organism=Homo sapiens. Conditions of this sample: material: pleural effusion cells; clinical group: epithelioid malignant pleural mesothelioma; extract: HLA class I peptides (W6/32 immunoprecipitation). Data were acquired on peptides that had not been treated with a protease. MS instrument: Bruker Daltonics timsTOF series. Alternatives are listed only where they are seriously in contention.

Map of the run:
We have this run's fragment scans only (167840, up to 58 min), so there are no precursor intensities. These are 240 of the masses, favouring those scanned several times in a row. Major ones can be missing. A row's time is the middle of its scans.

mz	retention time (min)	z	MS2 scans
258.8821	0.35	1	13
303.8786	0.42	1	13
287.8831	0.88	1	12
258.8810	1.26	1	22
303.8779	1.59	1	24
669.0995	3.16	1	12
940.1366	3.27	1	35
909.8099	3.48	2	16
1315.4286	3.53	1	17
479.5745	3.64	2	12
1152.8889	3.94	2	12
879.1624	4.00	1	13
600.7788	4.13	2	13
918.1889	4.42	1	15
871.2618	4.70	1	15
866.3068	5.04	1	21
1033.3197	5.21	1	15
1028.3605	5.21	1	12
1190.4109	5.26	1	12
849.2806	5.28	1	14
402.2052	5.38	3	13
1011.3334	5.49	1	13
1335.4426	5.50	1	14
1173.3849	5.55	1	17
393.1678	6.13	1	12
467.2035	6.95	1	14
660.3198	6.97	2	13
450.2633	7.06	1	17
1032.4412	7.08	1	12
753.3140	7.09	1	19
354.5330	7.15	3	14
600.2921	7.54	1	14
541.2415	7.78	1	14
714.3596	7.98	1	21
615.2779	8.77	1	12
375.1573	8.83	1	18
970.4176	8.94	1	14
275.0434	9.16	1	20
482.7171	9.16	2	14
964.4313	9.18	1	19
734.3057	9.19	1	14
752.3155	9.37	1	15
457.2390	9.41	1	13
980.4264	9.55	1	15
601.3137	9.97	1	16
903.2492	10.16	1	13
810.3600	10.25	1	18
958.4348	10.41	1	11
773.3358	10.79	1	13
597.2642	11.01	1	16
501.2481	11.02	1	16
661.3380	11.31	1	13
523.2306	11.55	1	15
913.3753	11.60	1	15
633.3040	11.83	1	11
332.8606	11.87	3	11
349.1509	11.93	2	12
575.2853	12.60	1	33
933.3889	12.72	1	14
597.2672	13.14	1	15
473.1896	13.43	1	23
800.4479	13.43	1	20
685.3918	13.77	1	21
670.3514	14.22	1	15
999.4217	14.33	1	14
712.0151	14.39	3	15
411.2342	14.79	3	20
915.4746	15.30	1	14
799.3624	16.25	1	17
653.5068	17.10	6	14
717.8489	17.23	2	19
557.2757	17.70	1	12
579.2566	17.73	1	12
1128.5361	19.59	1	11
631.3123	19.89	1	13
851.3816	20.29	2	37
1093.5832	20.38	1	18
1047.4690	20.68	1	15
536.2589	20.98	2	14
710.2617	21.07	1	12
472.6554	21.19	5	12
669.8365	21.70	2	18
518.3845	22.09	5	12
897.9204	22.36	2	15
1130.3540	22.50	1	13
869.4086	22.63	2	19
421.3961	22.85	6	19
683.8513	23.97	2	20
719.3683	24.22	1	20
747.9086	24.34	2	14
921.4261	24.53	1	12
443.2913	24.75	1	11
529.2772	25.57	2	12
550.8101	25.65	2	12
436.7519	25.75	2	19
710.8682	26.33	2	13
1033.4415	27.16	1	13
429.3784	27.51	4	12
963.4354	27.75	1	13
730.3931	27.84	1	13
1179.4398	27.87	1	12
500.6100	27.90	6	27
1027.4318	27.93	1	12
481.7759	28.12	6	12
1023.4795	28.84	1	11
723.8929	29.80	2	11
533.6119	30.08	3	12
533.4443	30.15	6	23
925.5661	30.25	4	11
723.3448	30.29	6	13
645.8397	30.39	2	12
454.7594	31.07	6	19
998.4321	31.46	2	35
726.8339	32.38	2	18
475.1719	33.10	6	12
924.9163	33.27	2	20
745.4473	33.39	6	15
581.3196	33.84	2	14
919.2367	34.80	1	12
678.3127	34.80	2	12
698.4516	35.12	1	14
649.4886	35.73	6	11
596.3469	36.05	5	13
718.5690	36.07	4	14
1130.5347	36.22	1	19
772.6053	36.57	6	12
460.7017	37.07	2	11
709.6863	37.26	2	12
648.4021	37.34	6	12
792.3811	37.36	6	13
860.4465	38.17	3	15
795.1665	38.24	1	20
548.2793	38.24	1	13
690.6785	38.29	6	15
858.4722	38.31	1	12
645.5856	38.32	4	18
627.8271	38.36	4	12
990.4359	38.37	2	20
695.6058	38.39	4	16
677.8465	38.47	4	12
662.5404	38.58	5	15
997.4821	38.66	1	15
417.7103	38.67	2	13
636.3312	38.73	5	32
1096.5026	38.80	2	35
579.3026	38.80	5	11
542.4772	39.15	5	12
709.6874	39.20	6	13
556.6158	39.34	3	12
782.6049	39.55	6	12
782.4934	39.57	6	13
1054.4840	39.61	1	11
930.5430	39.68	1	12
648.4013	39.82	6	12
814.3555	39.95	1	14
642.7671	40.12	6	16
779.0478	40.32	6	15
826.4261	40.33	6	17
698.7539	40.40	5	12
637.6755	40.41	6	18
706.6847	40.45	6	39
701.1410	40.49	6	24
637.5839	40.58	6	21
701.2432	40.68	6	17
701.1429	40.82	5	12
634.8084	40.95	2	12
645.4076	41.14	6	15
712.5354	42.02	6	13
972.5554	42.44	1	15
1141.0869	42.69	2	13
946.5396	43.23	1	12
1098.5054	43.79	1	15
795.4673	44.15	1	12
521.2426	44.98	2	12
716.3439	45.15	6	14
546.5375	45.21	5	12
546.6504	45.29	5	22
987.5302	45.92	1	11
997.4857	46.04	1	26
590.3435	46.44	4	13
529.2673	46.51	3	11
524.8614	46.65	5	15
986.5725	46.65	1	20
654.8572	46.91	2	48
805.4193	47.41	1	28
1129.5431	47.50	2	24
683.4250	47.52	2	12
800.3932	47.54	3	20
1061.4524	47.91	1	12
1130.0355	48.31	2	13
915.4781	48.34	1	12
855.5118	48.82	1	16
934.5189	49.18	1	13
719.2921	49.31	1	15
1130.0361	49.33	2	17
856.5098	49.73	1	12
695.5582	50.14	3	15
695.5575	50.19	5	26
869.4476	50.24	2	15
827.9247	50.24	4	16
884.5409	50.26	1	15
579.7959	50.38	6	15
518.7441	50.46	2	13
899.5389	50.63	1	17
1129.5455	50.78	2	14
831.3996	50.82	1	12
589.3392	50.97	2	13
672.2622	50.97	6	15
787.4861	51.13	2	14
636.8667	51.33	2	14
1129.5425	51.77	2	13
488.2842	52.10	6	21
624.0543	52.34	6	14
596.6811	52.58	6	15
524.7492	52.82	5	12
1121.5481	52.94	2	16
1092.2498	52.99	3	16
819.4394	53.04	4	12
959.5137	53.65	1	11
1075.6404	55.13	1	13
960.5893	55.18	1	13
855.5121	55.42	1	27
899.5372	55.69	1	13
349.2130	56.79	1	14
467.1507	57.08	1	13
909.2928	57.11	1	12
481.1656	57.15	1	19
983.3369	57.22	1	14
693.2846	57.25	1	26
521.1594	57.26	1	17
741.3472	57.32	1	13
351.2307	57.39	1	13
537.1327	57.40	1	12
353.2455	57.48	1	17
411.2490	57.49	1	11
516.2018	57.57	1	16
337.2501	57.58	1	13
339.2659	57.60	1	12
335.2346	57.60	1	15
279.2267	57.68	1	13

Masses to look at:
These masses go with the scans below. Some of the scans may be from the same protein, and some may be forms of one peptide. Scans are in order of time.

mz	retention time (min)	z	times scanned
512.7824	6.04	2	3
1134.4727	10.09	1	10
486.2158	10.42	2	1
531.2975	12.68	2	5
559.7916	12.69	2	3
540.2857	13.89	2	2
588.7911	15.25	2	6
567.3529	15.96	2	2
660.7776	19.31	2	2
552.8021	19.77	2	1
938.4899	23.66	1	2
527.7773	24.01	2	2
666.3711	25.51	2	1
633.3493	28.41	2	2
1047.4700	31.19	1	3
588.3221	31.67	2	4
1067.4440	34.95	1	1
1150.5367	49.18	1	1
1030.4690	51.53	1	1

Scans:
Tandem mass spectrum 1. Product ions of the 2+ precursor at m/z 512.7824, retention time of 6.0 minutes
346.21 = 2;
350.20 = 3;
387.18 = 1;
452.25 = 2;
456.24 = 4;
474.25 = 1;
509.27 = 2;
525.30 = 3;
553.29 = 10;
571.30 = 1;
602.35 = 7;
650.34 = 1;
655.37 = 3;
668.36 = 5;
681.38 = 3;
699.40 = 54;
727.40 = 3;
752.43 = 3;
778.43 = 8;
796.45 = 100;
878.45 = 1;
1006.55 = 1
Peaks accounted for: y4 = 474.25, y5 = 602.35, y6 = 699.40, y6^2 = 350.20, y7 = 796.45, b8 = 878.45, y4-H2O = 456.24, y6-H2O = 681.38, y7-H2O = 778.43, int. PPKE = 452.25, int. PPKET = 553.29, int. PPKETP = 650.34
Sequence: EVPPKETPK (very strong)

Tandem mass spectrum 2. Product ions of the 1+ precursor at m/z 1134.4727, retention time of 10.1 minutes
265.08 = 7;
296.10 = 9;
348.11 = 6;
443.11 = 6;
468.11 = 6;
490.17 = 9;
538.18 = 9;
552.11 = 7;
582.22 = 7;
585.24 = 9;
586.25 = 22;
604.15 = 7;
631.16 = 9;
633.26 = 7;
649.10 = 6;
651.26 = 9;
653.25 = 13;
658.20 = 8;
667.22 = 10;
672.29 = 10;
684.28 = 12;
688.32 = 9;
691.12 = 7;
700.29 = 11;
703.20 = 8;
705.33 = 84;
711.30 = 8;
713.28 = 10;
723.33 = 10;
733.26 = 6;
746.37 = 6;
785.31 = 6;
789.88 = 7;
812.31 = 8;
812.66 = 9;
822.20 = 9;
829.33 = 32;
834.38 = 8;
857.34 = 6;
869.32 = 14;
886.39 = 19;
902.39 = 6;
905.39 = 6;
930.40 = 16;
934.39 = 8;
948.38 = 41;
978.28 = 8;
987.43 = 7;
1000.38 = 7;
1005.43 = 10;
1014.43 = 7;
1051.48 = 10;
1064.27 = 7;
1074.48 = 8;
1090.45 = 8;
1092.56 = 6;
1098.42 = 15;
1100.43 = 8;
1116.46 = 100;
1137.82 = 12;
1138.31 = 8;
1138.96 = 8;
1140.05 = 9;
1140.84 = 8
Peaks accounted for: y5 = 705.33, y7 = 934.39, y8 = 1005.43, b5 = 586.25, b6 = 700.29, b7 = 829.33, b8 = 930.40, y5-NH3 = 688.32, y8-H2O = 987.43, b7-NH3 = 812.31, a8 = 902.39, precursor-H2O = 1116.46
Sequence: EANDRNETW (very strong)

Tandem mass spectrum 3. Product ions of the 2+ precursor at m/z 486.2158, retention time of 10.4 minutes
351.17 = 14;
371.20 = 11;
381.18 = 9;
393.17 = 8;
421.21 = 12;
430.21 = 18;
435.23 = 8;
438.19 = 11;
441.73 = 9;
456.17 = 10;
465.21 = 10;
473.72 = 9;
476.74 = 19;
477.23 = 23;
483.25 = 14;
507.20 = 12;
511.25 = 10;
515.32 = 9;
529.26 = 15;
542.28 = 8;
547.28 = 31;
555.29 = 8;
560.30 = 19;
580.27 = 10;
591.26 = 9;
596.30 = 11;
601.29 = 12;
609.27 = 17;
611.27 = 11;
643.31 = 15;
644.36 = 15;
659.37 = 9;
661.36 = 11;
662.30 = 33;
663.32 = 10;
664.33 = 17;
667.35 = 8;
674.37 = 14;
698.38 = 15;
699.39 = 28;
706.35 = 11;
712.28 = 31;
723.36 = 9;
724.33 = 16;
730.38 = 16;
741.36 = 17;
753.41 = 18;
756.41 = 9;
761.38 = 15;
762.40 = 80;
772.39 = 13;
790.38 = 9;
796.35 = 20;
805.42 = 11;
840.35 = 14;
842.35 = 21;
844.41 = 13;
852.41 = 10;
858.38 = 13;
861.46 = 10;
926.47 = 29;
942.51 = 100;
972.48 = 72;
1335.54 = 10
Peaks accounted for: y5 = 507.20, b3 = 351.17, b4 = 465.21, b6 = 609.27, b7 = 712.28, b8 = 840.35, b6-H2O = 591.26, precursor-H2O^2 = 477.23
Sequence: NHVNSGCQL (strong)

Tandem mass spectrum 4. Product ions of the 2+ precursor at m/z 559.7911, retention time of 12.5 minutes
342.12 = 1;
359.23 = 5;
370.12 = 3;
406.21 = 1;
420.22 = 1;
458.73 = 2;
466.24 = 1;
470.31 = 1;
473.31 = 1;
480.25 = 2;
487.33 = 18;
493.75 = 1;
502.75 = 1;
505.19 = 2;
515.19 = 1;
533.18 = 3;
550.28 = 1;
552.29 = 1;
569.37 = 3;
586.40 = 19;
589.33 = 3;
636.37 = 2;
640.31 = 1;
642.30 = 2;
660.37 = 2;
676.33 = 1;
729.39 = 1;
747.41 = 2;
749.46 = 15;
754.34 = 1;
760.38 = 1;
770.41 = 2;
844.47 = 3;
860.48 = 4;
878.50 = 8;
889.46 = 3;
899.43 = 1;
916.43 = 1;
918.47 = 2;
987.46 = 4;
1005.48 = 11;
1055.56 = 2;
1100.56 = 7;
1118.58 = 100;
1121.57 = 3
Peaks accounted for: y3 = 359.23, y4 = 487.33, y5 = 586.40, y6 = 749.46, y7 = 878.50, b3 = 370.12, b4 = 533.18, b7 = 916.43, b7^2 = 458.73, b8 = 987.46, y4-NH3 = 470.31, y5-NH3 = 569.37, y7-H2O = 860.48, b7-NH3 = 899.43, a3 = 342.12, a4 = 505.19, precursor = 1118.58
Sequence: (pyro)-QEEYVKRAL (very strong)

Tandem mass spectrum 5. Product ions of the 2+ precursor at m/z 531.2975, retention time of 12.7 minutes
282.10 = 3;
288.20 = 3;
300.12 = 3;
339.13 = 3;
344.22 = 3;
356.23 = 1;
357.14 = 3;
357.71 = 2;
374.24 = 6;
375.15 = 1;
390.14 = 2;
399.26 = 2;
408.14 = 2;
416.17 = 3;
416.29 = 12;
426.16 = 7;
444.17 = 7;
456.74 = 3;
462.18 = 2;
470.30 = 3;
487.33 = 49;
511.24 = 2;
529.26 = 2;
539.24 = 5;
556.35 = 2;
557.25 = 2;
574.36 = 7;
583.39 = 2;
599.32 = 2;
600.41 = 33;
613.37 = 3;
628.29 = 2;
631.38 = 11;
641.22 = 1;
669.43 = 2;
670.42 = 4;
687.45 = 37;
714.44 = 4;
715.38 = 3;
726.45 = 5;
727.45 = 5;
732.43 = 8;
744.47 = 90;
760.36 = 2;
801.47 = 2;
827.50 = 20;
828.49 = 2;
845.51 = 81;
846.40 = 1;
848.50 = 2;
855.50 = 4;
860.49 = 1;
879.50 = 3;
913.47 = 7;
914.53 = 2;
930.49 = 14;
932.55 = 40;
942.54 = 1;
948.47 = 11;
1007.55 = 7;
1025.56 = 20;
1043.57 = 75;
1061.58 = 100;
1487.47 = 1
Peaks accounted for: y2 = 288.20, y3 = 416.29, y4 = 487.33, y5 = 600.41, y6 = 687.45, y6^2 = 344.22, y7 = 744.47, y8 = 845.51, y9 = 932.55, b4 = 375.15, b5 = 462.18, b9 = 930.49, y3-NH3 = 399.26, y4-NH3 = 470.30, y5-NH3 = 583.39, y6-H2O = 669.43, y6-NH3 = 670.42, y7-H2O = 726.45, y7-NH3 = 727.45, y8-H2O = 827.50, y8-NH3 = 828.49, y9-H2O = 914.53, b3-H2O = 300.12, b4-H2O = 357.14, b5-H2O = 444.17, b6-H2O = 557.25, b7-H2O = 628.29, b9-NH3 = 913.47, b9-H2O^2 = 456.74, precursor = 1061.58, int. AKR = 356.23
Sequence: ESTGSIAKRL (very strong)

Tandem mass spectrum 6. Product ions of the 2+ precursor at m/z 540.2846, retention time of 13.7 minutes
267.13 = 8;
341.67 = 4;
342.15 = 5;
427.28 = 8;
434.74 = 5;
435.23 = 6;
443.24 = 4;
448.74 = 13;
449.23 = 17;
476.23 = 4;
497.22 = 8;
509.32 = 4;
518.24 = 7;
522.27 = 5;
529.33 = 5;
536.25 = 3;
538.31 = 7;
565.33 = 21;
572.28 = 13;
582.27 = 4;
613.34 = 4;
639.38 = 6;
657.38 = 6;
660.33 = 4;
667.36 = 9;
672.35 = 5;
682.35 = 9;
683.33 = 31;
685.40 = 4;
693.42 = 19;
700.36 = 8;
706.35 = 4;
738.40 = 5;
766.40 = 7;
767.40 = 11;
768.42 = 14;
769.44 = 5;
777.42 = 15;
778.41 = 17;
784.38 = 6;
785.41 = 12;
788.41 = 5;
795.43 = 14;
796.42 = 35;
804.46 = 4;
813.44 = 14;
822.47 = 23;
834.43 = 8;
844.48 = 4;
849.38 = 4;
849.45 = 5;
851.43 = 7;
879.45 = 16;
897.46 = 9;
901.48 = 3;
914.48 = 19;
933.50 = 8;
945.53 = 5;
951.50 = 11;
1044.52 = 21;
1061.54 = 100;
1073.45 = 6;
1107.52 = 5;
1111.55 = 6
Peaks accounted for: y2 = 267.13, y5 = 565.33, y6 = 693.42, y7 = 822.47, y8 = 951.50, b5 = 572.28, b6 = 700.36, b7 = 813.44, b8 = 914.48, y7-H2O = 804.46, y8-H2O = 933.50, b4-H2O = 497.22, b6-H2O = 682.35, b6-NH3 = 683.33, b6-H2O^2 = 341.67, b7-H2O = 795.43, b7-NH3 = 796.42, b8-NH3 = 897.46, b8-H2O^2 = 448.74, b8-NH3^2 = 449.23
Sequence: QEEKGKITF (very strong)

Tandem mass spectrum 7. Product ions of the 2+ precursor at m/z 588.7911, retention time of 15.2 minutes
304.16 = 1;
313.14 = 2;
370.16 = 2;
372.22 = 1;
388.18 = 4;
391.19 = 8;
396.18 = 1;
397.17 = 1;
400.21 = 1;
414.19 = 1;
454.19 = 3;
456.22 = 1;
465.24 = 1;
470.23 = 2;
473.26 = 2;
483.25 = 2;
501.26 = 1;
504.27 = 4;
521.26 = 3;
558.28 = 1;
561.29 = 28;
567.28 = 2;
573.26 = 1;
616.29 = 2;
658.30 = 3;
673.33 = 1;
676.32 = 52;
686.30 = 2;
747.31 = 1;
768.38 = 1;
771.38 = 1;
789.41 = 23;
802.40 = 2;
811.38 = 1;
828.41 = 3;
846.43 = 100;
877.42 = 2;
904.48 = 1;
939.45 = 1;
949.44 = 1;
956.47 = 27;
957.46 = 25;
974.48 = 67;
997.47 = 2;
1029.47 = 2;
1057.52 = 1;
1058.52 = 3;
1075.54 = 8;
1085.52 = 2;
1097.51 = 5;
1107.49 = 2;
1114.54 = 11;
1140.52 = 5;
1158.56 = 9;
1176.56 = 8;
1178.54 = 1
Peaks accounted for: y2 = 304.16, y3 = 391.19, y4 = 504.27, y5 = 561.29, y6 = 676.32, y7 = 789.41, y8 = 846.43, y9 = 974.48, y10 = 1075.54, b4 = 388.18, b5 = 501.26, b6 = 616.29, y6-H2O = 658.30, y7-H2O = 771.38, y8-H2O = 828.41, y9-H2O = 956.47, y9-NH3 = 957.46, y10-H2O = 1057.52, y10-NH3 = 1058.52, b3-H2O = 313.14, b4-H2O = 370.16, b5-H2O = 483.25, b8-H2O = 768.38, int. TQGL = 400.21, int. QGLD = 414.19
Sequence: TTQGLDGLSER (very strong)

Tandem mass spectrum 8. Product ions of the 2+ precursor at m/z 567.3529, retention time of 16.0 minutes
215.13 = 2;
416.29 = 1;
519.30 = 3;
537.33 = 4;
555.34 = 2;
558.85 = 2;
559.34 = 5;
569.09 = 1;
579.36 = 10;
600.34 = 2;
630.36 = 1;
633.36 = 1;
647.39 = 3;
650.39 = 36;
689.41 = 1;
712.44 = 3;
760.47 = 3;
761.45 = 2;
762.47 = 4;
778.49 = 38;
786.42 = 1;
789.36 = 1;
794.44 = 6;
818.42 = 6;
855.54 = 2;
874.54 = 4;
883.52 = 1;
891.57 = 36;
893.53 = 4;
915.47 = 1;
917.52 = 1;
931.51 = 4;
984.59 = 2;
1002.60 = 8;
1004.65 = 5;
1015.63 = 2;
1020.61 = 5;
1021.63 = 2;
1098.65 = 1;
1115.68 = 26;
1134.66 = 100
Peaks accounted for: y3 = 416.29, y4 = 579.36, y5 = 650.39, y6 = 778.49, y7 = 891.57, y8 = 1004.65, b5 = 555.34, b8 = 1002.60, y5-NH3 = 633.36, y6-NH3 = 761.45, b5-H2O = 537.33, b8-H2O = 984.59, a2 = 215.13, precursor-NH3^2 = 558.85, int. KAYR = 519.30
Sequence: EIIKAYRKL (very strong)

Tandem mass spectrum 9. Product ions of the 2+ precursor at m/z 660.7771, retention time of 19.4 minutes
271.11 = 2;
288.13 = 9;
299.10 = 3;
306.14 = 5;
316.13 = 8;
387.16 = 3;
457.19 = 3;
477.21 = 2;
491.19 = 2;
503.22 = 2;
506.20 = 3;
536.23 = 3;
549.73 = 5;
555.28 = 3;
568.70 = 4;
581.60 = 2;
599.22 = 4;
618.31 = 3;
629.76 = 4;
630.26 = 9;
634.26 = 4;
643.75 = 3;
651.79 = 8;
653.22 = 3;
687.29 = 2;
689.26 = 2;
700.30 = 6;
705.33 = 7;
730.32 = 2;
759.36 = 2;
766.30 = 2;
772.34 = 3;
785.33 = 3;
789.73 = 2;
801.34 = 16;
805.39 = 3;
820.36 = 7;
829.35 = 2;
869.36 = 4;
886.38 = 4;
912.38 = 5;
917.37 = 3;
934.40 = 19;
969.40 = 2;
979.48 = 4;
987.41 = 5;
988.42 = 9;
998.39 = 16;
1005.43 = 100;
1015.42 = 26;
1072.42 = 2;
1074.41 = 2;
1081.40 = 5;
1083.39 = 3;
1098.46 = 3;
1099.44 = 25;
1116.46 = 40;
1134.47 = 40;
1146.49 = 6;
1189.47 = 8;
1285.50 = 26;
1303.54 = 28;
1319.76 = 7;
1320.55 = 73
Compared with scan 2, the neutral mass is about 186.07 Da heavier. Recurring here: scan 2's y5, y7 and y8. Moved by the same mass: that scan's b5 to 772.34 (b6 here), b7 to 1015.42 (b8 here), b8 to 1116.46 (b9 here).
Peaks accounted for: y2 = 306.14, y5 = 705.33, y6 = 820.36, y7 = 934.40, y8 = 1005.43, y8^2 = 503.22, y9 = 1134.47, b2 = 316.13, b3 = 387.16, b6 = 772.34, b7 = 886.38, b8 = 1015.42, b9 = 1116.46, y5-H2O = 687.29, y7-NH3 = 917.37, y8-H2O = 987.41, y8-NH3 = 988.42, b5-NH3 = 599.22, b7-NH3 = 869.36, b8-NH3 = 998.39, b9-H2O = 1098.46, b9-NH3 = 1099.44, b9-H2O^2 = 549.73, a2 = 288.13, precursor-H2O^2 = 651.79, precursor = 1320.55
Sequence: WEANDRNETW (very strong)

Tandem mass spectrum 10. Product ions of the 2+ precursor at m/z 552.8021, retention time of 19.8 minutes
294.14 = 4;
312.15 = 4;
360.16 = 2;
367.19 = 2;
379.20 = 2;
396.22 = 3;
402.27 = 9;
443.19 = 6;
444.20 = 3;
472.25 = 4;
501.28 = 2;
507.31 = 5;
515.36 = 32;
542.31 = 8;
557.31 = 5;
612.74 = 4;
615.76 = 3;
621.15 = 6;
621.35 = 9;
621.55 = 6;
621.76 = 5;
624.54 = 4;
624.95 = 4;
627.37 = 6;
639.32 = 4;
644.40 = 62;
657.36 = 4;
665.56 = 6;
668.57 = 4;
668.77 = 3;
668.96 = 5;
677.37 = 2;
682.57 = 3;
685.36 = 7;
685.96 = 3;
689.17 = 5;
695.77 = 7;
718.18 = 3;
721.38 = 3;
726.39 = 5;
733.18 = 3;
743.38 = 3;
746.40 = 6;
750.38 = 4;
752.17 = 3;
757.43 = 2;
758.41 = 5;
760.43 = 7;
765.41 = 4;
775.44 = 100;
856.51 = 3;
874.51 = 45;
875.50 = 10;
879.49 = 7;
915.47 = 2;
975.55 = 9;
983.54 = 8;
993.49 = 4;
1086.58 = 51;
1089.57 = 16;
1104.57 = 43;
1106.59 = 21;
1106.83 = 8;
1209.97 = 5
Peaks accounted for: y3 = 402.27, y4 = 515.36, y5 = 644.40, y6 = 775.44, y7 = 874.51, y8 = 975.55, y5-NH3 = 627.37, y6-H2O = 757.43, y6-NH3 = 758.41, b3-H2O = 312.15, b4-H2O = 443.19, int. VME = 360.16, b4-H2O iso1 = 444.20, y7 iso1 = 875.50
Sequence: ETVMEIVKR (very strong)

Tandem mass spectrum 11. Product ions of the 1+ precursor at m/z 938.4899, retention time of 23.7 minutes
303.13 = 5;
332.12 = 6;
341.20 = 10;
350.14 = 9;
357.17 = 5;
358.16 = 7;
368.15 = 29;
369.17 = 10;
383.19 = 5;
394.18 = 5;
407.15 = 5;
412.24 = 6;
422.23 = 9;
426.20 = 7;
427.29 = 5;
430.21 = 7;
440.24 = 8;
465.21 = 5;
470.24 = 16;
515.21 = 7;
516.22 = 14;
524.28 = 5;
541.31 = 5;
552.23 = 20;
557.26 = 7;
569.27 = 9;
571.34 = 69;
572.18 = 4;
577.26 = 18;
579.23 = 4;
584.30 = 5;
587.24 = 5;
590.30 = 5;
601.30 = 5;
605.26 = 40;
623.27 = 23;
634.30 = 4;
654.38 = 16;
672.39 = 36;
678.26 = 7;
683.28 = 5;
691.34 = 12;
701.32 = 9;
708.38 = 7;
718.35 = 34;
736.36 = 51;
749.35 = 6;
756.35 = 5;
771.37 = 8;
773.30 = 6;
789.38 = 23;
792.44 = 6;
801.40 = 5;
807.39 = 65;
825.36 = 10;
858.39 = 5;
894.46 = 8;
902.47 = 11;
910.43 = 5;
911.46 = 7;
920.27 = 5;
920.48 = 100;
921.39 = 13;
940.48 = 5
Peaks accounted for: y6 = 571.34, y7 = 672.39, b3 = 368.15, b5 = 552.23, b6 = 623.27, b7 = 736.36, b8 = 807.39, y7-H2O = 654.38, b6-H2O = 605.26, b7-H2O = 718.35, b8-H2O = 789.38, precursor-H2O = 920.48, int. TPSA = 357.17, int. PSALA = 440.24
Sequence: EHTPSALAI (very strong)

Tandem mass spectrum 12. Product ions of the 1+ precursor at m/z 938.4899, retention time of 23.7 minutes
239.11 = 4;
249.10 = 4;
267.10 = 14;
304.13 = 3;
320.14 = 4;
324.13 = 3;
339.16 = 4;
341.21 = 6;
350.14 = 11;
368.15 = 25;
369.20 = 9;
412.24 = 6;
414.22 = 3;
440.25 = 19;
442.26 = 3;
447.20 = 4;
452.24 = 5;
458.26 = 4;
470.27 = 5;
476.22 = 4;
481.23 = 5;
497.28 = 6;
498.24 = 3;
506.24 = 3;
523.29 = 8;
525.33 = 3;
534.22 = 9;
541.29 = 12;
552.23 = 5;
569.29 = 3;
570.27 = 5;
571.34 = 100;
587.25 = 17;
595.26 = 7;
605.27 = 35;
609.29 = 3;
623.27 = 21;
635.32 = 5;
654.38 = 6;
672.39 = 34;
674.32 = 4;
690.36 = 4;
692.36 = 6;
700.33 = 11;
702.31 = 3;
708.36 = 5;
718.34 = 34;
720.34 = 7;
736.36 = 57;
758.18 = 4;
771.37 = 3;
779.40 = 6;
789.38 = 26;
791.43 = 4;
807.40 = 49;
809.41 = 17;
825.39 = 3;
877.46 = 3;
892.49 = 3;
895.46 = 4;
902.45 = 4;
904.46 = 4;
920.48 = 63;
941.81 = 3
The same precursor as scan 11 and at about the same time. Shared peaks include scan 11's b3, b5, b6, b7, b8, y6 and y7.
Peaks accounted for: y6 = 571.34, y7 = 672.39, y8 = 809.41, b2 = 267.10, b3 = 368.15, b5 = 552.23, b6 = 623.27, b7 = 736.36, b8 = 807.40, y7-H2O = 654.38, y8-H2O = 791.43, b4-H2O = 447.20, b5-H2O = 534.22, b6-H2O = 605.27, b7-H2O = 718.34, b8-H2O = 789.38, a2 = 239.11, a7 = 708.36, a8 = 779.40, precursor-H2O = 920.48, int. PSALA = 440.25
Sequence: EHTPSALAI (very strong)

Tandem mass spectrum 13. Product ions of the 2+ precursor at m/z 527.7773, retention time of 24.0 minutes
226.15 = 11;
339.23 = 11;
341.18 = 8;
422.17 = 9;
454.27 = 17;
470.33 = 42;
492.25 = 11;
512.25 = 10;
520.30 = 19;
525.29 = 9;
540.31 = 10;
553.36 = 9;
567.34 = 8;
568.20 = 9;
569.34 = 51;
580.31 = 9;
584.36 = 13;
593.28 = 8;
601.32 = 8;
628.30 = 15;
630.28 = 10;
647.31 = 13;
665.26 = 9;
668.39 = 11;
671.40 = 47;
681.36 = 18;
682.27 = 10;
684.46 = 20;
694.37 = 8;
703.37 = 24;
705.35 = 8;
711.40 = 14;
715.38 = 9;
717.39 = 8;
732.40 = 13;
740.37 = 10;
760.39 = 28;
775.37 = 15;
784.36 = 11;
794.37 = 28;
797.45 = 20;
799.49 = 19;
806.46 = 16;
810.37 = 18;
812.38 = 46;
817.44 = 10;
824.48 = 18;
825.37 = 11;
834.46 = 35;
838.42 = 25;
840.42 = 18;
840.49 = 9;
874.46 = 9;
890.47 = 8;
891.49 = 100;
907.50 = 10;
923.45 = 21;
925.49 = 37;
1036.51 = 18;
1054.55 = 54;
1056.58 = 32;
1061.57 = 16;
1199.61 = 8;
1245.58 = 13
Peaks accounted for: y4 = 470.33, y5 = 584.36, y6 = 671.40, y7 = 834.46, y8 = 891.49, b6 = 682.27, b7 = 810.37, b8 = 923.45, y5-NH3 = 567.34, y7-NH3 = 817.44, y8-NH3 = 874.46, b5-NH3 = 568.20, b6-NH3 = 665.26, precursor = 1054.55, int. PKI = 339.23, int. GYSN = 422.17
Sequence: YGYSNPKIL (very strong)

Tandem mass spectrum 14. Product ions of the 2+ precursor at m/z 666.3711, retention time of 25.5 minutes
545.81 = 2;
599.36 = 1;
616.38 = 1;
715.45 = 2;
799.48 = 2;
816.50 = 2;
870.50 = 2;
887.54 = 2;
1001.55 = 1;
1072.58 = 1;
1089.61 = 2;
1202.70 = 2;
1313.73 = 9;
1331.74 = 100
Peaks accounted for: y5 = 616.38, y6 = 715.45, y7 = 816.50, y8 = 887.54, y10 = 1089.61, y11 = 1202.70, b10 = 1001.55, y5-NH3 = 599.36, y7-NH3 = 799.48, y8-NH3 = 870.50, y10-NH3 = 1072.58, precursor = 1331.74
Sequence: EIAMATVTALRR (strong)

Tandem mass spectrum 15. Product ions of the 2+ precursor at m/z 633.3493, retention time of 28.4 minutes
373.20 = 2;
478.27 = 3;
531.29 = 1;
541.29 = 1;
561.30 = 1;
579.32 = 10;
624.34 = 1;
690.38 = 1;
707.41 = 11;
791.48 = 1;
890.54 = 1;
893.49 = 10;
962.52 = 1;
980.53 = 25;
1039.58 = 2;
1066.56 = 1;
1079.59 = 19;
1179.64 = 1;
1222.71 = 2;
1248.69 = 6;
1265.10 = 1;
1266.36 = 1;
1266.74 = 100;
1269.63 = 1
Peaks accounted for: y4 = 478.27, y5 = 579.32, y6 = 707.41, y7 = 893.49, y8 = 980.53, y9 = 1079.59, b4 = 373.20, y6-NH3 = 690.38, y8-H2O = 962.52, y9-H2O^2 = 531.29, precursor-H2O^2 = 624.34
Sequence: SVVSWKTGVFR (very strong)

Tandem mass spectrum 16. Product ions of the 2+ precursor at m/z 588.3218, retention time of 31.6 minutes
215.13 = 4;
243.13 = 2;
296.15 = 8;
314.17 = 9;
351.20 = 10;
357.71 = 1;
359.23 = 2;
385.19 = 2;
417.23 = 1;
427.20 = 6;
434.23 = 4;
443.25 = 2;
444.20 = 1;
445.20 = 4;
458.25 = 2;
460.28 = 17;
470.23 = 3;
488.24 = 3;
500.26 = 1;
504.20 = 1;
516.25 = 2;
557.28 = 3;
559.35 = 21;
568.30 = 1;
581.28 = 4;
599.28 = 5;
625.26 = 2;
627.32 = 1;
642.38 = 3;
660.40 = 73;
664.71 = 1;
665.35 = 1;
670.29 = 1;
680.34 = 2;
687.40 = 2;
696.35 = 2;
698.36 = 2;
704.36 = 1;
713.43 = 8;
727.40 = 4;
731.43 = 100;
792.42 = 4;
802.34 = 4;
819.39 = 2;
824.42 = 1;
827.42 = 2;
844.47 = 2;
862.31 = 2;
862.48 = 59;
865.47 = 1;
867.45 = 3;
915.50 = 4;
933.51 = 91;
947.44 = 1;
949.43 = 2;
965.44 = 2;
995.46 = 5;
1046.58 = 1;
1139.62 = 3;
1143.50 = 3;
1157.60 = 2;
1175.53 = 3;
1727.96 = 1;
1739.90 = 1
Relative to scan 14, the neutral mass is about 156.10 Da lighter. Shifted by that mass: that scan's y5 to 460.28 (y4 here), y6 to 559.35 (y5 here), y7 to 660.40 (y6 here), y8 to 731.43 (y7 here), y10 to 933.51 (y9 here).
Peaks accounted for: y3 = 359.23, y4 = 460.28, y5 = 559.35, y6 = 660.40, y7 = 731.43, y8 = 862.48, y9 = 933.51, y10 = 1046.58, b2 = 243.13, b3 = 314.17, b4 = 445.20, b5 = 516.25, y4-NH3 = 443.25, y6-H2O = 642.38, y7-H2O = 713.43, y7-NH3^2 = 357.71, y8-H2O = 844.47, y9-H2O = 915.50, y9-H2O^2 = 458.25, b3-H2O = 296.15, b4-H2O = 427.20, b6-H2O = 599.28, b7-H2O = 698.36, a2 = 215.13, a5 = 488.24
Sequence: EIAMATVTALR (very strong)

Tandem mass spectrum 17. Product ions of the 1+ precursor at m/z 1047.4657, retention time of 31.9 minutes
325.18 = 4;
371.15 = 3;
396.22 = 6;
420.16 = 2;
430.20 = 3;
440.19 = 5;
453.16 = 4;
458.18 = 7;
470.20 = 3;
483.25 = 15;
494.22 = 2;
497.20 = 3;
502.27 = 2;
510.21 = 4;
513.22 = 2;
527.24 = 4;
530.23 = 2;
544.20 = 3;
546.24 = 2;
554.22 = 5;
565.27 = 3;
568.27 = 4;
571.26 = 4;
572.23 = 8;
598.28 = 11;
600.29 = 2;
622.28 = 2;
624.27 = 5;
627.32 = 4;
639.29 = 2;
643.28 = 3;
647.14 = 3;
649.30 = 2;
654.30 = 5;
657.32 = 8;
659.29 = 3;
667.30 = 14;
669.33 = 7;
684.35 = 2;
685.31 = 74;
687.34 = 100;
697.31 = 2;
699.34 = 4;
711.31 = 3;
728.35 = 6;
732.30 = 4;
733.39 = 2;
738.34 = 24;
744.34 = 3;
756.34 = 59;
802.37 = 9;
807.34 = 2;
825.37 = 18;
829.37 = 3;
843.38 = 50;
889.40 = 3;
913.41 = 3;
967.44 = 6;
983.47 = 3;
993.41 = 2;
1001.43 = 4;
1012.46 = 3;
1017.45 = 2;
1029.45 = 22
Peaks accounted for: y7 = 687.34, y8 = 802.37, y9 = 889.40, b5 = 458.18, b7 = 572.23, b8 = 685.31, b9 = 756.34, b10 = 843.38, y7-H2O = 669.33, b6-H2O = 497.20, b7-H2O = 554.22, b8-H2O = 667.30, b9-H2O = 738.34, b10-H2O = 825.37, a8 = 657.32, a9 = 728.35, precursor-H2O = 1029.45, int. PGGL = 325.18, int. PGGLA = 396.22, int. PGGLAS = 483.25
Sequence: GTSDPGGLASW (very strong)

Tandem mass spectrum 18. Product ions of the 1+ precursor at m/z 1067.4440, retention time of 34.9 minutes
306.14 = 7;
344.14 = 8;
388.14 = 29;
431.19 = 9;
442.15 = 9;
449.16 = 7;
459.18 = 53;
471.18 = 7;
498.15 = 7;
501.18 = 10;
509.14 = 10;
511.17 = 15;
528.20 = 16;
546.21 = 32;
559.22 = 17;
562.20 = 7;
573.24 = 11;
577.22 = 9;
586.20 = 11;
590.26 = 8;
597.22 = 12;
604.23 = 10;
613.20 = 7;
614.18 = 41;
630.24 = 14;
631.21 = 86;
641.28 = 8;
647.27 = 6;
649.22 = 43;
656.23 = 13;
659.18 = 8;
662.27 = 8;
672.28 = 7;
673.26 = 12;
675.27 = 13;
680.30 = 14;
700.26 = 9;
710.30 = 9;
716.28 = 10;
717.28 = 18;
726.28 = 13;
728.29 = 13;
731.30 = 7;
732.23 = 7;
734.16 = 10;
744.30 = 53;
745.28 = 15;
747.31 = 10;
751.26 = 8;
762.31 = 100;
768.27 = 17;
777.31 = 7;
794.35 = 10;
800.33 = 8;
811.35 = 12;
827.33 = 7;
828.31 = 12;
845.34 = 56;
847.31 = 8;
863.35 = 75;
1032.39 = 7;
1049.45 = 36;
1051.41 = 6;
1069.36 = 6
Peaks accounted for: y2 = 306.14, y6 = 680.30, y7 = 794.35, b5 = 459.18, b6 = 546.21, b7 = 649.22, b8 = 762.31, b9 = 863.35, y7-NH3 = 777.31, b5-NH3 = 442.15, b6-H2O = 528.20, b7-H2O = 631.21, b8-H2O = 744.30, b8-NH3 = 745.28, b9-H2O = 845.34
Sequence: DSANASCITW (very strong)

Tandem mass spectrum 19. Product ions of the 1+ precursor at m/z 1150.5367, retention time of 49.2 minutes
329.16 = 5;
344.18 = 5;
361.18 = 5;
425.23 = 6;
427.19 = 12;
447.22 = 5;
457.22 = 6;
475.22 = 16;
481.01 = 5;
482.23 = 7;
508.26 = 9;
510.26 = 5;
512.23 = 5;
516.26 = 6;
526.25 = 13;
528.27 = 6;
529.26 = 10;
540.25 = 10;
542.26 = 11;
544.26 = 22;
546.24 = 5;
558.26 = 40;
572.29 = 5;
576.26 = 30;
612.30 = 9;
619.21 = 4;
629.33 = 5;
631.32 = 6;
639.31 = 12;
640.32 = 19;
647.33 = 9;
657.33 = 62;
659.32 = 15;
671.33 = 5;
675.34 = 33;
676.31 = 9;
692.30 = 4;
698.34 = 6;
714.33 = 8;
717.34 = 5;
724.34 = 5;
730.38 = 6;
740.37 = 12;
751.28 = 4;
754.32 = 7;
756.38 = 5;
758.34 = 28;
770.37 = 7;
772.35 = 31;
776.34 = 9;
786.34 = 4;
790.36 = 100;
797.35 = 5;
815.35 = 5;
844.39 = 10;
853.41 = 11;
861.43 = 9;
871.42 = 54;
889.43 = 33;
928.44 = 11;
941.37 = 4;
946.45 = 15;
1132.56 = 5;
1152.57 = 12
Peaks accounted for: y3 = 361.18, y6 = 676.31, b4 = 475.22, b5 = 576.26, b6 = 675.34, b7 = 790.36, b8 = 889.43, b9 = 946.45, b5-H2O = 558.26, b6-H2O = 657.33, b7-H2O = 772.35, b8-H2O = 871.42, b9-H2O = 928.44, a4 = 447.22, a6 = 647.33, a8 = 861.43, int. TIE = 344.18
Sequence: MTIETVDVGW (very strong)

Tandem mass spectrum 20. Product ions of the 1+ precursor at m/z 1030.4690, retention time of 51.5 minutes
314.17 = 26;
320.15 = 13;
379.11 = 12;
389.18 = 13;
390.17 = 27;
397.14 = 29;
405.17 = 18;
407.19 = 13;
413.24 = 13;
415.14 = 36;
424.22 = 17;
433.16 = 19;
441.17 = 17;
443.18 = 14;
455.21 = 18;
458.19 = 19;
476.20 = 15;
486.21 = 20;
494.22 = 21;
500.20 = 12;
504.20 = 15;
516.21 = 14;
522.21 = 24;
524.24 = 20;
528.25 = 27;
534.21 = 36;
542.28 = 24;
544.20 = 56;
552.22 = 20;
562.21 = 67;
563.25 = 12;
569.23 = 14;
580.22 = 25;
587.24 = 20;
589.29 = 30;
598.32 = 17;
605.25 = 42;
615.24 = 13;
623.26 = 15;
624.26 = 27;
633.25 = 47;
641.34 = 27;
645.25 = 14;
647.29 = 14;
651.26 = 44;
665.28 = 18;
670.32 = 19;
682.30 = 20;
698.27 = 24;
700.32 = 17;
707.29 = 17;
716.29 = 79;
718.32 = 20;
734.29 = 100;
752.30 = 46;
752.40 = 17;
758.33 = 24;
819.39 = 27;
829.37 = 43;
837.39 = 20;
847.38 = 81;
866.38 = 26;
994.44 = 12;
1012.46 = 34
Peaks accounted for: y5 = 598.32, b4 = 433.16, b5 = 580.22, b6 = 651.26, b7 = 752.30, b4-H2O = 415.14, b5-H2O = 562.21, b6-H2O = 633.25, b7-H2O = 734.29, b8-H2O = 847.38, a5 = 552.22, a6 = 623.26, precursor-H2O = 1012.46, int. FAT = 320.15, int. SFAT = 407.19
Sequence: EESSFATLF (very strong)
Looks chimeric with: DVVVDLQGW (1+), giving b3 = 314.17, y3 = 390.17, b4 = 413.24, b6 = 641.34

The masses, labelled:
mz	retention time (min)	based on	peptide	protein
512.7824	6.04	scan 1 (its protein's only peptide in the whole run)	EVPPKETPK	MARCKSL1 (rests on one peptide)
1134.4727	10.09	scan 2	EANDRNETW	APOBEC3C
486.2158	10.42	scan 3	NHVNSGCQL	JUN
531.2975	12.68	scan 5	ESTGSIAKRL	ALDOA
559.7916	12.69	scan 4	(pyro)-QEEYVKRAL	ALDOA
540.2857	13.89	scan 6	QEEKGKITF	LPCAT1
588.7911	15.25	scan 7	TTQGLDGLSER	ALDOA (or a close relative)
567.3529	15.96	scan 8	EIIKAYRKL	DNAJC3
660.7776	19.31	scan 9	WEANDRNETW	APOBEC3C
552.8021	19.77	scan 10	ETVMEIVKR	FBXL17
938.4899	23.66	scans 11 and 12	EHTPSALAI	ALDOA
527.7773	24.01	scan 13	YGYSNPKIL	JUN
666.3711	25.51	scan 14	EIAMATVTALRR	ALDOA (or a close relative)
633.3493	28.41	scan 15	SVVSWKTGVFR	APOBEC3C
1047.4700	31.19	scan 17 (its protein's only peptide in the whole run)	GTSDPGGLASW	CSRNP1 (rests on one peptide)
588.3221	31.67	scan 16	EIAMATVTALR	ALDOA (or a close relative)
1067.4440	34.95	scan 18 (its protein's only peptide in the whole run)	DSANASCITW	FLI1 (rests on one peptide)
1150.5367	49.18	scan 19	MTIETVDVGW	FBXL17
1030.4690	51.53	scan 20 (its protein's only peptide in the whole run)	EESSFATLF	KRR1 (rests on one peptide)

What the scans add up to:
- Scans 2, 9 and 15: 3 peptides of DNA dC->dU-editing enzyme APOBEC-3C (APOBEC3C, Q9NRW3). These scans cover residues 25-34 and 46-56 of its 190 residues.
- Scans 3 and 13: 2 peptides of Transcription factor Jun (JUN, P05412). These scans cover residues 26-34 and 314-322 of its 331 residues.
- Scans 4, 5, 7, 11, 12, 14 and 16: 6 peptides of Fructose-bisphosphate aldolase A (ALDOA, P04075). These scans cover residues 35-44, 124-134, 156-164, 248-259 and 325-333 of its 364 residues. 3 of the peptides could also come from a close relative.
- Scans 10 and 19: 2 peptides of F-box/LRR-repeat protein 17 (FBXL17, Q9UF56). These scans cover residues 556-564 and 617-626 of its 701 residues.